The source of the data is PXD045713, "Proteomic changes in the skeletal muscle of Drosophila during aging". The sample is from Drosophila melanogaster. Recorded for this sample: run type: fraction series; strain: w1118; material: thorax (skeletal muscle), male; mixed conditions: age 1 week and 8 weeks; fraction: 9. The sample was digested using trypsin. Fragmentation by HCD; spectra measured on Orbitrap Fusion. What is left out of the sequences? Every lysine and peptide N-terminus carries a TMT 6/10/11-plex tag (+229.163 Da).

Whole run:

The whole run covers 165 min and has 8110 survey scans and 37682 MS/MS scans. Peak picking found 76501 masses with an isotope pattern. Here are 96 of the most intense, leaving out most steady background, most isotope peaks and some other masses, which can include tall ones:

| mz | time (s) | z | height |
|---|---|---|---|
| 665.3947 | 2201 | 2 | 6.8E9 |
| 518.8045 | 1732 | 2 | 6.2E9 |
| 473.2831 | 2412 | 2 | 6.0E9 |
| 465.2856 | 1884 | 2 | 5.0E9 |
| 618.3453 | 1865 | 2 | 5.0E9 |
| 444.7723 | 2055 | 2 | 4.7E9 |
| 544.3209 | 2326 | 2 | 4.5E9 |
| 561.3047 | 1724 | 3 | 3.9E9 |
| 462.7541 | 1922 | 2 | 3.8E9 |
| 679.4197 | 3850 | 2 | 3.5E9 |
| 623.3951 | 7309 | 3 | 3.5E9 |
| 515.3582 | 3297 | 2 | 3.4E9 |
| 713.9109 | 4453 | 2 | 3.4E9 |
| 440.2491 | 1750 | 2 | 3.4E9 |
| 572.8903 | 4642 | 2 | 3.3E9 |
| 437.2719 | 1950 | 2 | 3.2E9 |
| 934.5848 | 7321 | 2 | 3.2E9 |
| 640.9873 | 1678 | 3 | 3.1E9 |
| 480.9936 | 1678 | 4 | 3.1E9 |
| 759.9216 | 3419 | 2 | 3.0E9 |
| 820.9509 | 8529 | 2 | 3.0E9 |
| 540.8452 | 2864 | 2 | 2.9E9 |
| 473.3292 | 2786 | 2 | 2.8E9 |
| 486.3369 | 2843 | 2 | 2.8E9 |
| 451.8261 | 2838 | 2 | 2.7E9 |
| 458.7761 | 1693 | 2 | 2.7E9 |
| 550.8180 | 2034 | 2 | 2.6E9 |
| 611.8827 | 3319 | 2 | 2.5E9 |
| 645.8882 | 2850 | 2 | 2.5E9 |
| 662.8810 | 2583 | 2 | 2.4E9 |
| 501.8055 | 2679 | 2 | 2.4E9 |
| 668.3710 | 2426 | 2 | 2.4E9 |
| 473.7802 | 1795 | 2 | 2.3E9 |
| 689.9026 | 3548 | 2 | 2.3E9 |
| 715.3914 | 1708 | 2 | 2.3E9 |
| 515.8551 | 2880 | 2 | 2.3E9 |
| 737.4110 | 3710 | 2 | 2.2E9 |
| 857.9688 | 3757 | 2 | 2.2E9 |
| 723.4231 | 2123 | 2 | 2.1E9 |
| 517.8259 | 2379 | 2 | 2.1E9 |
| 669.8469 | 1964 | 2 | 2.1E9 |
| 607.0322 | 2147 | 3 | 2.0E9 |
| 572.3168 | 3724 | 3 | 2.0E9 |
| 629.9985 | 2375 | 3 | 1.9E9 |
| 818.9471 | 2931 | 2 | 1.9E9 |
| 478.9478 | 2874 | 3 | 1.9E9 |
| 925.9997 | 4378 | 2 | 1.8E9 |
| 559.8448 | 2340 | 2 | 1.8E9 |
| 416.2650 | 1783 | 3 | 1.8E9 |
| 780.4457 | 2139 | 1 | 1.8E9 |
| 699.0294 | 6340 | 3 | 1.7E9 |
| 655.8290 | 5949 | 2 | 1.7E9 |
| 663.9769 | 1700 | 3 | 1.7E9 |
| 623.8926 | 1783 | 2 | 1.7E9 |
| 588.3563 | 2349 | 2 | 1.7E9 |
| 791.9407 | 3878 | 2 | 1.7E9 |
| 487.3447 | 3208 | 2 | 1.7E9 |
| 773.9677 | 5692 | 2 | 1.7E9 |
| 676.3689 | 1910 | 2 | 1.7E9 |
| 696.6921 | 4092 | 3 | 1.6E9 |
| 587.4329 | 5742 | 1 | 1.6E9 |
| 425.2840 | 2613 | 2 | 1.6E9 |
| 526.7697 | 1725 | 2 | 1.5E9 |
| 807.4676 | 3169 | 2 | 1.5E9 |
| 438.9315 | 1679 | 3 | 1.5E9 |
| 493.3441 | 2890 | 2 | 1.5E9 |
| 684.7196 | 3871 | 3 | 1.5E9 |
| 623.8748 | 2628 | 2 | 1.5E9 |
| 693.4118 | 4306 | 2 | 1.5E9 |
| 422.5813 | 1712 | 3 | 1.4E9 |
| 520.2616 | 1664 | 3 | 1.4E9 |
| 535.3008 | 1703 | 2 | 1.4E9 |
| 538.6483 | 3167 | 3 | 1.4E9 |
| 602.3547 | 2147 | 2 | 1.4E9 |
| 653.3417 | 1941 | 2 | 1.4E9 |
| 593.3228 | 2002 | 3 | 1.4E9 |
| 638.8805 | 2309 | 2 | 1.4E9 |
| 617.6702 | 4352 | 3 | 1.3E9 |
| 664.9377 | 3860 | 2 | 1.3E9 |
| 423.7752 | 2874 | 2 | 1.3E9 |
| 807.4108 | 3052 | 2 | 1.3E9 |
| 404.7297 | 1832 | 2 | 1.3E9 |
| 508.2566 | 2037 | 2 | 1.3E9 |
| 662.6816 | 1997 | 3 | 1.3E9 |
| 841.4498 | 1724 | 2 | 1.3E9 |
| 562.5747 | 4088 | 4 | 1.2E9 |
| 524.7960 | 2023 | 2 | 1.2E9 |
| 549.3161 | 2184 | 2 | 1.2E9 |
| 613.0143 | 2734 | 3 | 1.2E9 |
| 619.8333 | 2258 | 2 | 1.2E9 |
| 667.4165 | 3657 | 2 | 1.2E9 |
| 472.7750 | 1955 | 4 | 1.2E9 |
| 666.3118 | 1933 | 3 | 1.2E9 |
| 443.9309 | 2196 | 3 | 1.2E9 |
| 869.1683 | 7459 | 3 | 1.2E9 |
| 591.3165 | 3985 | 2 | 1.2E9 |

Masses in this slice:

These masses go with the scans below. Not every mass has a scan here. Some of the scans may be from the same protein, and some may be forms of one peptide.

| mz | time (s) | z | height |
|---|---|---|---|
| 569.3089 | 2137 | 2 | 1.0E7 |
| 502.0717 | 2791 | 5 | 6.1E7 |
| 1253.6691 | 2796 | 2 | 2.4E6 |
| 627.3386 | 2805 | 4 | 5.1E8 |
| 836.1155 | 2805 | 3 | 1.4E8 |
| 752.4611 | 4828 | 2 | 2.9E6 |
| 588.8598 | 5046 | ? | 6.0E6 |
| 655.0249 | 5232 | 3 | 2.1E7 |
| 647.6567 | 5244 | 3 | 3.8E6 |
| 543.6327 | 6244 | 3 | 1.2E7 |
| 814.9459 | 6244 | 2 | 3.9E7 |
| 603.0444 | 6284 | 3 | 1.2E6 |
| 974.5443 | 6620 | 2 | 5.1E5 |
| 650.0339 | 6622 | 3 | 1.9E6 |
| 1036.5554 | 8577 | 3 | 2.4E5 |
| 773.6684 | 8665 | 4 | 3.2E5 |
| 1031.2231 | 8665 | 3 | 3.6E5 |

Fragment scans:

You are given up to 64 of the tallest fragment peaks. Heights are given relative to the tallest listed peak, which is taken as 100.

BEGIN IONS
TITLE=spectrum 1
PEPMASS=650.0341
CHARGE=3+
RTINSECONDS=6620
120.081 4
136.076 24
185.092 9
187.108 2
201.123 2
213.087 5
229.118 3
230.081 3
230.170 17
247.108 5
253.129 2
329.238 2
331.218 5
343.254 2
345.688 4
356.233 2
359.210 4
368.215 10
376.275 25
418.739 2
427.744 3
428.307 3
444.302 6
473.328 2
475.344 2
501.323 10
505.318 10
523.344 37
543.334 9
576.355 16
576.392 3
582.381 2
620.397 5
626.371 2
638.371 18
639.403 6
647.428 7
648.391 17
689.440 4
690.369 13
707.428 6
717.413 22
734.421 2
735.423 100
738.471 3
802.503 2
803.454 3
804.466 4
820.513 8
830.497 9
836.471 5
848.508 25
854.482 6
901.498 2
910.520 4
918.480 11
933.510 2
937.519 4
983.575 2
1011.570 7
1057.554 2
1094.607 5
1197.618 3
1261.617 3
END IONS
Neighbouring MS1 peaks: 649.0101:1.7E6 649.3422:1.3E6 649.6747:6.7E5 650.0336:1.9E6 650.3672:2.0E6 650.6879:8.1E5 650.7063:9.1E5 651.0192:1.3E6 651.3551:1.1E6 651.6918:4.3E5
Peptide: TIGFSIYTTPDFK
Certainty: 99%
Protein: glycerol kinase (Gk2, Q961K9)
Identified fragments: 376.275: y1, 523.344: y2, 638.371: y3, 368.215: y4 2+, 836.471: y5, 418.739: y5 2+, 937.519: y6, 331.218: b1, 444.302: b2, 501.323: b3, 648.391: b4, 735.423: b5, 848.508: b6, 1011.570: b7, 359.210: y4-H2O 2+, 717.413: b5-H2O, 830.497: b6-H2O, 1094.607: b8-H2O, 473.328: a3, 620.397: a4, 707.428: a5, 820.513: a6, 983.575: a7, 185.092: int(PD-CO), 201.123: int(SI), 213.087: int(PD), 120.081: Imm-F, 136.076: Imm-Y, 230.170: cleaved tag
Likely also present: VVDM[Oxidation]IDVEDIAEK/3 at m/z 650.69, with 428.307: b2, 505.318: y2, 543.334: b3, 576.355: y3, 689.440: y4, 690.369: b4, 803.454: b5, 804.466: y5, 918.480: b6, 933.510: y6, 1261.617: b9

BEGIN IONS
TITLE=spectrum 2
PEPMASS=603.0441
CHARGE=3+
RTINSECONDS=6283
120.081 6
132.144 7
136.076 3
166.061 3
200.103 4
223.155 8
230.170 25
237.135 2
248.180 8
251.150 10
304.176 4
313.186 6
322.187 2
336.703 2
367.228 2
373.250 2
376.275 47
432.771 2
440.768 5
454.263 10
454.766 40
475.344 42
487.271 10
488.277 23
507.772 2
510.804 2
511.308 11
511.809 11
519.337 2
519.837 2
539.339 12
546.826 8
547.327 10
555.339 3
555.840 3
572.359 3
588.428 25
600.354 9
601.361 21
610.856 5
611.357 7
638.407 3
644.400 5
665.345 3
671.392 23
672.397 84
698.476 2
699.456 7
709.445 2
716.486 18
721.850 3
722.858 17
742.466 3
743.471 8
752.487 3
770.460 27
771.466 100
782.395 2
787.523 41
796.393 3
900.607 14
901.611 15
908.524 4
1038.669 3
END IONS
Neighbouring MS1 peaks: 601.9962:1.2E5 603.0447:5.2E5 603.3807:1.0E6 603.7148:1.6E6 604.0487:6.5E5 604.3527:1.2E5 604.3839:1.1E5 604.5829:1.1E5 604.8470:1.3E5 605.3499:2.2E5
Peptide: AADLAVHLAQIVK
Certainty: 99%
Protein: Succinate--CoA ligase [ADP-forming] subunit beta, mitochondrial (ScsbetaA, Q95U38)
Identified fragments: 376.275: y1, 475.344: y2, 588.428: y3, 716.486: y4, 787.523: y5, 900.607: y6, 519.337: y7 2+, 487.271: b3, 600.354: b4, 671.392: b5, 770.460: b6, 454.263: b7 2+, 510.804: b8 2+, 698.476: y4-H2O, 699.456: y4-NH3, 709.445: y11-H2O 2+, 572.359: a4, 742.466: a6, 313.186: int(LAQ), 322.187: int(HLA), 230.170: cleaved tag, 519.837: y7 2+ iso1, 901.611: y6 iso1

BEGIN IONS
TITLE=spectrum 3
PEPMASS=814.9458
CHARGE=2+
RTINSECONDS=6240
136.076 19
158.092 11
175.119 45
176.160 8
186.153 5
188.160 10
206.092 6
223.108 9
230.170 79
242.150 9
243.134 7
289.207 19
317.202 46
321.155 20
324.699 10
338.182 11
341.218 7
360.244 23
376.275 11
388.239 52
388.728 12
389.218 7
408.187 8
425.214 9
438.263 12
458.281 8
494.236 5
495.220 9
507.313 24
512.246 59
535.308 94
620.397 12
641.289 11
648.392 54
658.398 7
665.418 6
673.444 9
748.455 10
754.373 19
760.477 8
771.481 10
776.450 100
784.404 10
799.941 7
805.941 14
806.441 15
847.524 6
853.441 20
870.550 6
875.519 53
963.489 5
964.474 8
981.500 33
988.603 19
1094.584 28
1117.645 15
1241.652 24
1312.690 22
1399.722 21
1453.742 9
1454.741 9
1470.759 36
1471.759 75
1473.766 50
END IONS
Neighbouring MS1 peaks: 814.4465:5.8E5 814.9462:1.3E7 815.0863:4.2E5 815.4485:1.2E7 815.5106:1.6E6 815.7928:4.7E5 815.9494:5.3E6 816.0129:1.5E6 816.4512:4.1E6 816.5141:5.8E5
Peptide: SAFIQVLESSYR
Certainty: 99%
Protein: Electrogenic aspartate/glutamate antiporter Aralar, mitochondrial (Aralar, Q9VA73)
Identified fragments: 175.119: y1, 338.182: y2, 425.214: y3, 512.246: y4, 641.289: y5, 754.373: y6, 853.441: y7, 981.500: y8, 1094.584: y9, 1241.652: y10, 1312.690: y11, 317.202: b1, 388.239: b2, 535.308: b3, 648.392: b4, 776.450: b5, 875.519: b6, 988.603: b7, 1117.645: b8, 158.092: y1-NH3, 321.155: y2-NH3, 408.187: y3-NH3, 494.236: y4-H2O, 495.220: y4-NH3, 963.489: y8-H2O, 964.474: y8-NH3, 289.207: a1, 360.244: a2, 507.313: a3, 620.397: a4, 748.455: a5, 847.524: a6, 805.941: prec-H2O 2+, 242.150: int(IQ), 243.134: int(LE), 341.218: int(IQV), 389.218: int(FIQ), 136.076: Imm-Y, 230.170: cleaved tag, 806.441: prec-H2O 2+ iso1

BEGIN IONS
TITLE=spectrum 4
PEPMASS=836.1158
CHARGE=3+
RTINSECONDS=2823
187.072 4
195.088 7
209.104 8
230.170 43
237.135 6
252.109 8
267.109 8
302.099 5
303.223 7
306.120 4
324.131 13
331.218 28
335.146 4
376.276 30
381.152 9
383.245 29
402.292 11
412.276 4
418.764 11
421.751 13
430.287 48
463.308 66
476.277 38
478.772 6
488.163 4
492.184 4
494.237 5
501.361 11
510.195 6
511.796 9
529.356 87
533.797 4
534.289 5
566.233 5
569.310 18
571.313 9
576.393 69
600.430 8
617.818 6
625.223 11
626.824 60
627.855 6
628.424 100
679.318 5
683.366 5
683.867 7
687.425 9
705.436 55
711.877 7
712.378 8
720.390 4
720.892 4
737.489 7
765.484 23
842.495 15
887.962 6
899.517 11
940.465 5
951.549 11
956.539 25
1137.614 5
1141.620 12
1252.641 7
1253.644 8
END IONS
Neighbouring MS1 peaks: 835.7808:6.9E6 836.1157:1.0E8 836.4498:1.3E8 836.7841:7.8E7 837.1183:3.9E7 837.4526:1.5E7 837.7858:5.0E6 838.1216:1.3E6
Peptide: TVVVHADADDLGQGGHELSK
Certainty: 99%
Protein: Superoxide dismutase [Cu-Zn] (Sod1, P61851)
Identified fragments: 376.276: y1, 463.308: y2, 576.393: y3, 705.436: y4, 842.495: y5, 421.751: y5 2+, 899.517: y6, 956.539: y7, 478.772: y7 2+, 1141.620: y9, 571.313: y9 2+, 627.855: y10 2+, 331.218: b1, 430.287: b2, 529.356: b3, 628.424: b4, 765.484: b5, 383.245: b5 2+, 418.764: b6 2+, 951.549: b7, 476.277: b7 2+, 511.796: b8 2+, 1137.614: b9, 569.310: b9 2+, 1252.641: b10, 626.824: b10 2+, 683.366: b11 2+, 711.877: b12 2+, 687.425: y4-H2O, 533.797: y8-H2O 2+, 534.289: y8-NH3 2+, 412.276: b2-H2O, 617.818: b10-H2O 2+, 303.223: a1, 402.292: a2, 501.361: a3, 600.430: a4, 737.489: a5, 187.072: int(AD), 195.088: int(GH), 209.104: int(HA), 237.135: int(VH), 252.109: int(GGH), 267.109: int(HE), 302.099: int(DAD), 324.131: int(HAD), 381.152: int(GGHE), 230.170: cleaved tag, 683.867: b11 2+ iso1, 712.378: b12 2+ iso1, 1253.644: b10 iso1

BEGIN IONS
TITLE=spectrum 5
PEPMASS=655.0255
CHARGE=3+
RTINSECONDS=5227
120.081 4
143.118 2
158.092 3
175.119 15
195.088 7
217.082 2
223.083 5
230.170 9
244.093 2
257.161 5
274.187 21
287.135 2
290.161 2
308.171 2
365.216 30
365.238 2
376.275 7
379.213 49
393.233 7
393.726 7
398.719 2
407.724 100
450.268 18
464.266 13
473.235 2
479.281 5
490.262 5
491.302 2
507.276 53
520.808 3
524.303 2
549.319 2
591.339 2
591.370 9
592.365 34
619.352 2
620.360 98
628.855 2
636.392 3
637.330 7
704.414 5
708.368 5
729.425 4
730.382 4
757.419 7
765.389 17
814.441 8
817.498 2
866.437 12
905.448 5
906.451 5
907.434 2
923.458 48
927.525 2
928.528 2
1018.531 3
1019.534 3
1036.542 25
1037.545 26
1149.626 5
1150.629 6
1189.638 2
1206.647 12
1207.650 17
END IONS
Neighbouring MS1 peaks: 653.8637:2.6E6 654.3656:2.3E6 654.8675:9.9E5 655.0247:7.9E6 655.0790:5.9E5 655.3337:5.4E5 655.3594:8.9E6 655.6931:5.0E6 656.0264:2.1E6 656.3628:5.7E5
Peptide: YNLHGLLGTGAFSEVR
Certainty: 99%
Protein: Calcium/calmodulin-dependent protein kinase type 1 (CaMKI, Q7JMV3)
Identified fragments: 175.119: y1, 274.187: y2, 490.262: y4, 637.330: y5, 708.368: y6, 765.389: y7, 866.437: y8, 923.458: y9, 1036.542: y10, 1149.626: y11, 1206.647: y12, 393.233: b1, 507.276: b2, 620.360: b3, 757.419: b4, 379.213: b4 2+, 814.441: b5, 407.724: b5 2+, 927.525: b6, 464.266: b6 2+, 520.808: b7 2+, 549.319: b8 2+, 158.092: y1-NH3, 257.161: y2-NH3, 473.235: y4-NH3, 905.448: y9-H2O, 1018.531: y10-H2O, 398.719: b5-H2O 2+, 619.352: b10-H2O 2+, 365.238: a1, 479.281: a2, 592.365: a3, 729.425: a4, 195.088: int(HG), 217.082: int(SE), 287.135: int(GTGA), 308.171: int(LHG), 120.081: Imm-F, 230.170: cleaved tag, 906.451: y9-H2O iso1, 928.528: b6 iso1, 1019.534: y10-H2O iso1, 1037.545: y10 iso1, 1150.629: y11 iso1, 1207.650: y12 iso1

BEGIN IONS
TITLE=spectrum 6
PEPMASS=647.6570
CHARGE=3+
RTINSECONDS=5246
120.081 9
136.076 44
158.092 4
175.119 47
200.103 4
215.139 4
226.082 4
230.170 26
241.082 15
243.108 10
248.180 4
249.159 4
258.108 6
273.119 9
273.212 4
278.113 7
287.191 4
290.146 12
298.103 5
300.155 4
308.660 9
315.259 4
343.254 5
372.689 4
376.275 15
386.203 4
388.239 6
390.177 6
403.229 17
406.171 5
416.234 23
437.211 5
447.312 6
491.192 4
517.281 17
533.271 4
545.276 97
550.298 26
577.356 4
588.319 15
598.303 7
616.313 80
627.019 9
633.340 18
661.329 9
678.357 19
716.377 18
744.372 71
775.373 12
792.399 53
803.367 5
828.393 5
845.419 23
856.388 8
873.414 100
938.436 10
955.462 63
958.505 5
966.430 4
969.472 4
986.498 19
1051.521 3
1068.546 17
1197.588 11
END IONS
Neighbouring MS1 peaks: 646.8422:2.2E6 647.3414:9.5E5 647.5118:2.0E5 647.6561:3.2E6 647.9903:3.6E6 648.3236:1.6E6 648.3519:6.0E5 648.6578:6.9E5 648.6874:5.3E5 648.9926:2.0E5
Peptide: GEEAQELYNQFLDR
Certainty: 99%
Protein: D-aminoacyl-tRNA deacylase (Dtd, Q9VGP0)
Identified fragments: 175.119: y1, 290.146: y2, 403.229: y3, 550.298: y4, 678.357: y5, 792.399: y6, 955.462: y7, 1068.546: y8, 1197.588: y9, 287.191: b1, 416.234: b2, 545.276: b3, 616.313: b4, 744.372: b5, 873.414: b6, 986.498: b7, 158.092: y1-NH3, 273.119: y2-NH3, 386.203: y3-NH3, 533.271: y4-NH3, 661.329: y5-NH3, 775.373: y6-NH3, 938.436: y7-NH3, 1051.521: y8-NH3, 598.303: b4-H2O, 856.388: b6-NH3, 969.472: b7-NH3, 388.239: a2, 517.281: a3, 588.319: a4, 716.377: a5, 845.419: a6, 958.505: a7, 200.103: int(AQ), 243.108: int(NQ), 258.108: int(QE), 278.113: int(YN), 390.177: int(NQF), 406.171: int(YNQ), 120.081: Imm-F, 136.076: Imm-Y, 230.170: cleaved tag

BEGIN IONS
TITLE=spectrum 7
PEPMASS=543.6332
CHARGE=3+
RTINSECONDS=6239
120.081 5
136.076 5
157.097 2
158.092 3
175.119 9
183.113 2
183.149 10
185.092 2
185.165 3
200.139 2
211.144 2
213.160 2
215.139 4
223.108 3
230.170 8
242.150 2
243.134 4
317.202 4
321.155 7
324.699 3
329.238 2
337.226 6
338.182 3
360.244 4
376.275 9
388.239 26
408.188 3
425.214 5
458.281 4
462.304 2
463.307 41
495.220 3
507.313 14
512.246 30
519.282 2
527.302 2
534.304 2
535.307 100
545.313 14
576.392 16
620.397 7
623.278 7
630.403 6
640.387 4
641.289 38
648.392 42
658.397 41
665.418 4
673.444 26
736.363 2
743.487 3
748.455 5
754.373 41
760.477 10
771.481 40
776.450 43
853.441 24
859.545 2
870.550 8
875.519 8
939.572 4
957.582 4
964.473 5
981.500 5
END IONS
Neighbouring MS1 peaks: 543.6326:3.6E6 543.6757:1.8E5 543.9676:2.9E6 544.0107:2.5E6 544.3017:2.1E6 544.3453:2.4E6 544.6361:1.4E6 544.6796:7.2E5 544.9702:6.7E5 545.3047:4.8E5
Same neutral mass as scan 3, at another charge and at about the same time. Recurring here: that scan's y1, y2, y3, y4, y5, y6, y7 and y8.
Peptide: SAFIQVLESSYR
Certainty: 99%
Protein: Electrogenic aspartate/glutamate antiporter Aralar, mitochondrial (Aralar, Q9VA73)
Identified fragments: 175.119: y1, 338.182: y2, 425.214: y3, 512.246: y4, 641.289: y5, 754.373: y6, 853.441: y7, 981.500: y8, 317.202: b1, 388.239: b2, 535.307: b3, 648.392: b4, 776.450: b5, 875.519: b6, 158.092: y1-NH3, 321.155: y2-NH3, 408.188: y3-NH3, 495.220: y4-NH3, 623.278: y5-H2O, 736.363: y6-H2O, 964.473: y8-NH3, 360.244: a2, 507.313: a3, 620.397: a4, 748.455: a5, 185.165: int(VL-CO), 213.160: int(VL), 215.139: int(LE-CO), 242.150: int(IQ), 243.134: int(LE), 120.081: Imm-F, 136.076: Imm-Y, 230.170: cleaved tag

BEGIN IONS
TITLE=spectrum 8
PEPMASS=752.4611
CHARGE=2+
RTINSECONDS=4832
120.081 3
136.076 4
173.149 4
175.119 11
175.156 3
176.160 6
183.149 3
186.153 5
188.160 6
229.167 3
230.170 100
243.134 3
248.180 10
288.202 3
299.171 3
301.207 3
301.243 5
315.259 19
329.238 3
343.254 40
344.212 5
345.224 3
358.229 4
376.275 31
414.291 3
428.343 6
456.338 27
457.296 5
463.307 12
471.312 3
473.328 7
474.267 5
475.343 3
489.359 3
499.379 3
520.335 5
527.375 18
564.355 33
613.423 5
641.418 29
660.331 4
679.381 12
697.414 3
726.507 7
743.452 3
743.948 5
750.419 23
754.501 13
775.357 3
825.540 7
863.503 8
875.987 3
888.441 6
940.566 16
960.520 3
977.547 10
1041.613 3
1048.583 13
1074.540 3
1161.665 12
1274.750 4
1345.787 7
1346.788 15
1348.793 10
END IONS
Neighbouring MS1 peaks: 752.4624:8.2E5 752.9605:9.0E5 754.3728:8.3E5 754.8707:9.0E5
Peptide: LLANIADTSK
Certainty: 99%
Protein: Electrogenic aspartate/glutamate antiporter Aralar, mitochondrial (Aralar, Q9VA73)
Identified fragments: 376.275: y1, 463.307: y2, 564.355: y3, 679.381: y4, 750.419: y5, 863.503: y6, 977.547: y7, 1048.583: y8, 1161.665: y9, 343.254: b1, 456.338: b2, 527.375: b3, 641.418: b4, 754.501: b5, 825.540: b6, 940.566: b7, 1041.613: b8, 960.520: y7-NH3, 315.259: a1, 428.343: a2, 499.379: a3, 613.423: a4, 726.507: a5, 743.452: prec-H2O 2+, 743.948: prec-NH3 2+, 299.171: int(LAN), 230.170: cleaved tag

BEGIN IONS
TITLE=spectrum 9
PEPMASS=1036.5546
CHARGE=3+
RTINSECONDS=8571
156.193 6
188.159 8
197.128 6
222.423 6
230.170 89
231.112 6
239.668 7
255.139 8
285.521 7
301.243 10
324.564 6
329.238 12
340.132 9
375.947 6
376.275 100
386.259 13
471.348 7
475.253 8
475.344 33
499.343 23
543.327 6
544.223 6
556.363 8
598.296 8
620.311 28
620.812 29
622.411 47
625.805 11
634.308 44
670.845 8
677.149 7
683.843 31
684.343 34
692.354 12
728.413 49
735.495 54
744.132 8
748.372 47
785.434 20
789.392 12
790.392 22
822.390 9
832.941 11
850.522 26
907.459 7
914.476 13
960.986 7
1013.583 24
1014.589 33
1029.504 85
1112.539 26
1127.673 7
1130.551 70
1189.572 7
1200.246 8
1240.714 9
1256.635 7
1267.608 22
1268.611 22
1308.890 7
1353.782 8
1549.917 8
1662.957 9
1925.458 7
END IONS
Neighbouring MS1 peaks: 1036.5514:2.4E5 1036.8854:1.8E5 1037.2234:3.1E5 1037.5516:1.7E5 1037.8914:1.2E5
Peptide: VGLGGDGEDTHVQM[Oxidation]LLNLYDLFVK
Certainty: 99%
Protein: Succinate--CoA ligase [ADP-forming] subunit beta, mitochondrial (ScsbetaA, Q95U38)
Identified fragments: 376.275: y1, 475.344: y2, 622.411: y3, 735.495: y4, 850.522: y5, 1013.583: y6, 1240.714: y8, 329.238: b1, 386.259: b2, 499.343: b3, 556.363: b4, 728.413: b6, 785.434: b7, 914.476: b8, 1029.504: b9, 1130.551: b10, 1267.608: b11, 634.308: b11 2+, 683.843: b12 2+, 1549.917: y11-CH4SO, 1112.539: b10-H2O, 301.243: a1, 471.348: a3, 475.253: int(DLFV), 230.170: cleaved tag, 684.343: b12 2+ iso1, 1268.611: b11 iso1

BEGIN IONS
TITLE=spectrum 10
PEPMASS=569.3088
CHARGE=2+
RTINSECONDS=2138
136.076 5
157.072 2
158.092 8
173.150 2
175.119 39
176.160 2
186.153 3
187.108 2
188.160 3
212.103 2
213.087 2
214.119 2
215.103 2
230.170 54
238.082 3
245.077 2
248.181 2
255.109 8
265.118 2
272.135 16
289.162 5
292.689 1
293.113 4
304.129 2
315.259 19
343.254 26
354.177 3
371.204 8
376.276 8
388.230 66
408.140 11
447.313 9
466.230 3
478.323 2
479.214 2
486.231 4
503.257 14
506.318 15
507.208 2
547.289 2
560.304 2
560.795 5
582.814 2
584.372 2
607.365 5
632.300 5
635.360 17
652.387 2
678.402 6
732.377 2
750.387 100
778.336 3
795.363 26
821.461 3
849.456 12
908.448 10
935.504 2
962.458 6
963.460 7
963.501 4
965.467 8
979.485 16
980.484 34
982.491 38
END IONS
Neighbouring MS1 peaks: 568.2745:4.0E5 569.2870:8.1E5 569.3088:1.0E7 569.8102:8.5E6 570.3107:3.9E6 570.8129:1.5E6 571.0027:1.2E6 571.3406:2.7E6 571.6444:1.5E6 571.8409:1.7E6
Peptide: IYEDVNR
Certainty: 99%
Protein: Alpha-mannosidase (Q29QV3)
Identified fragments: 175.119: y1, 289.162: y2, 388.230: y3, 503.257: y4, 632.300: y5, 795.363: y6, 343.254: b1, 506.318: b2, 635.360: b3, 750.387: b4, 849.456: b5, 963.501: b6, 158.092: y1-NH3, 272.135: y2-NH3, 371.204: y3-NH3, 486.231: y4-NH3, 778.336: y6-NH3, 732.377: b4-H2O, 315.259: a1, 478.323: a2, 607.365: a3, 821.461: a5, 935.504: a6, 560.304: prec-H2O 2+, 560.795: prec-NH3 2+, 187.108: int(DV-CO), 214.119: int(VN), 215.103: int(DV), 245.077: int(ED), 265.118: int(YE-CO), 293.113: int(YE), 408.140: int(YED), 507.208: int(YEDV), 136.076: Imm-Y, 230.170: cleaved tag

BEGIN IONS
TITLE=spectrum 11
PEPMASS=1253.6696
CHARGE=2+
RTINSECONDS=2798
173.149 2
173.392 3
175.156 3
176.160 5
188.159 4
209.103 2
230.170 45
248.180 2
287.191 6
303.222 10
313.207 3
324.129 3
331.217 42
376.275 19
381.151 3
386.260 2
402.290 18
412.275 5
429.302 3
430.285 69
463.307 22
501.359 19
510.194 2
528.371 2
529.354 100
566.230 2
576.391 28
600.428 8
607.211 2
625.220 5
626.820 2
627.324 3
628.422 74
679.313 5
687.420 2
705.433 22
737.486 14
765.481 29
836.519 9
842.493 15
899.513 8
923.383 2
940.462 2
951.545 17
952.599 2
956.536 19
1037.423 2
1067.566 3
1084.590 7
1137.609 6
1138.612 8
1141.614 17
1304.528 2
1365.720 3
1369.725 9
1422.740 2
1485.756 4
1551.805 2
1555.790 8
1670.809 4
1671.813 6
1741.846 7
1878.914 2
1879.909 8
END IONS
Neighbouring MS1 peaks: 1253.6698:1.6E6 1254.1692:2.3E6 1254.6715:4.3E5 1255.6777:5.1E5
The same neutral mass as scan 4, at another charge and at about the same time. Recurring here: scan 4's y1, y2, y3, y4, y5, y6, y7 and y9.
Peptide: TVVVHADADDLGQGGHELSK
Certainty: 99%
Protein: Superoxide dismutase [Cu-Zn] (Sod1, P61851)
Identified fragments: 376.275: y1, 463.307: y2, 576.391: y3, 705.433: y4, 842.493: y5, 899.513: y6, 956.536: y7, 1084.590: y8, 1141.614: y9, 1369.725: y11, 1555.790: y13, 1670.809: y14, 1741.846: y15, 1878.914: y16, 331.217: b1, 430.285: b2, 529.354: b3, 628.422: b4, 765.481: b5, 836.519: b6, 951.545: b7, 1137.609: b9, 626.820: b10 2+, 1365.720: b11, 1422.740: b12, 687.420: y4-H2O, 1067.566: y8-NH3, 412.275: b2-H2O, 303.222: a1, 402.290: a2, 501.359: a3, 600.428: a4, 737.486: a5, 209.103: int(HA), 324.129: int(HAD), 381.151: int(GGHE), 230.170: cleaved tag, 627.324: b10 2+ iso1, 1138.612: b9 iso1, 1671.813: y14 iso1

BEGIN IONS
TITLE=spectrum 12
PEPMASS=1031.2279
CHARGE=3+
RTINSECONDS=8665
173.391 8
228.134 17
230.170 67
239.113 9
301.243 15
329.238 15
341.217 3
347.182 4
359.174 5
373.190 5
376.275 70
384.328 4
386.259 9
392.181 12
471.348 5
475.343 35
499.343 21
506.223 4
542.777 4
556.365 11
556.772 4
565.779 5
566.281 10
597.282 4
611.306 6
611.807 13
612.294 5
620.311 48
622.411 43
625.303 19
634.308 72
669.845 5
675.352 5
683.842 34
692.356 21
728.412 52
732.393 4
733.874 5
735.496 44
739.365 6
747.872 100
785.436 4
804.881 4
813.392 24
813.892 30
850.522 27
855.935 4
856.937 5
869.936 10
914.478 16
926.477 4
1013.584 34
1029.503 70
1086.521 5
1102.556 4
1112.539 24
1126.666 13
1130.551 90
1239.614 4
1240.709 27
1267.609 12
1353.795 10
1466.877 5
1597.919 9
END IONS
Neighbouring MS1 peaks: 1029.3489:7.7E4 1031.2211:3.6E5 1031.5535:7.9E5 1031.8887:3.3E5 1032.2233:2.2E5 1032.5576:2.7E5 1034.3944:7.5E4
Compared with scan 9, the neutral mass is about 15.98 Da lighter. Shared peaks include that scan's b12 2+, y1, y2, y3, y4, y5, y6 and y8.
Peptide: VGLGGDGEDTHVQMLLNLYDLFVK
Certainty: 99%
Protein: Succinate--CoA ligase [ADP-forming] subunit beta, mitochondrial (ScsbetaA, Q95U38)
Identified fragments: 376.275: y1, 475.343: y2, 622.411: y3, 735.496: y4, 850.522: y5, 1013.584: y6, 1126.666: y7, 1240.709: y8, 1353.795: y9, 1466.877: y10, 1597.919: y11, 329.238: b1, 386.259: b2, 499.343: b3, 556.365: b4, 728.412: b6, 785.436: b7, 914.478: b8, 1029.503: b9, 1130.551: b10, 1267.609: b11, 634.308: b11 2+, 683.842: b12 2+, 747.872: b13 2+, 813.392: b14 2+, 869.936: b15 2+, 926.477: b16 2+, 1112.539: b10-H2O, 625.303: b11-H2O 2+, 739.365: b13-NH3 2+, 804.881: b14-NH3 2+, 301.243: a1, 471.348: a3, 1102.556: a10, 1239.614: a11, 228.134: int(VQ), 239.113: int(TH), 341.217: int(LLN), 359.174: int(VQM), 373.190: int(QML), 392.181: int(LYD), 506.223: int(NLYD), 230.170: cleaved tag, 813.892: b14 2+ iso1

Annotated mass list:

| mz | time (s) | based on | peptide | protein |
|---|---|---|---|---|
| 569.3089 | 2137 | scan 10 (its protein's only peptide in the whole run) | IYEDVNR | Alpha-mannosidase (Q29QV3) (rests on one peptide) |
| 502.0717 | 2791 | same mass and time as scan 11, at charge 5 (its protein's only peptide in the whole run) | TVVVHADADDLGQGGHELSK | Sod1 (rests on one peptide) |
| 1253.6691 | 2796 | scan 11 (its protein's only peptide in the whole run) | TVVVHADADDLGQGGHELSK | Sod1 (rests on one peptide) |
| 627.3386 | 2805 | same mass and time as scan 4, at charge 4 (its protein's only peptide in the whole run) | TVVVHADADDLGQGGHELSK | Sod1 (rests on one peptide) |
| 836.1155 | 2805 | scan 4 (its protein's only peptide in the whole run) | TVVVHADADDLGQGGHELSK | Sod1 (rests on one peptide) |
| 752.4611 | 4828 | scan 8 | LLANIADTSK | Aralar |
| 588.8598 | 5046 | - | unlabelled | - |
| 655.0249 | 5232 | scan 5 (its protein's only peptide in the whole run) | YNLHGLLGTGAFSEVR | CaMKI (rests on one peptide) |
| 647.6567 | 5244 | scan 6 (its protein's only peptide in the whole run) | GEEAQELYNQFLDR | Dtd (rests on one peptide) |
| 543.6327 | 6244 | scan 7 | SAFIQVLESSYR | Aralar |
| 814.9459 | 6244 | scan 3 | SAFIQVLESSYR | Aralar |
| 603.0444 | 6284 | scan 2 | AADLAVHLAQIVK | ScsbetaA |
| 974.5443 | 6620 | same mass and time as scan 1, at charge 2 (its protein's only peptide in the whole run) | TIGFSIYTTPDFK | Gk2 (rests on one peptide) |
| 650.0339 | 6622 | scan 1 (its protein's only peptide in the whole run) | TIGFSIYTTPDFK | Gk2 (rests on one peptide) |
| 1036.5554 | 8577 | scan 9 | VGLGGDGEDTHVQM[Oxidation]LLNLYDLFVK | ScsbetaA |
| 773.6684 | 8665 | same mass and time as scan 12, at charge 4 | VGLGGDGEDTHVQMLLNLYDLFVK | ScsbetaA |
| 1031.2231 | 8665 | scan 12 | VGLGGDGEDTHVQMLLNLYDLFVK | ScsbetaA |

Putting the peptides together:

- Scans 2, 9 and 12: 2 peptides of Succinate--CoA ligase [ADP-forming] subunit beta, mitochondrial (ScsbetaA, Q95U38). These scans cover residues 211-234 and 422-434 of its 503 residues.
- Scans 3, 7 and 8: 2 peptides of Electrogenic aspartate/glutamate antiporter Aralar, mitochondrial (Aralar, Q9VA73). These scans cover residues 78-87 and 334-345 of its 695 residues.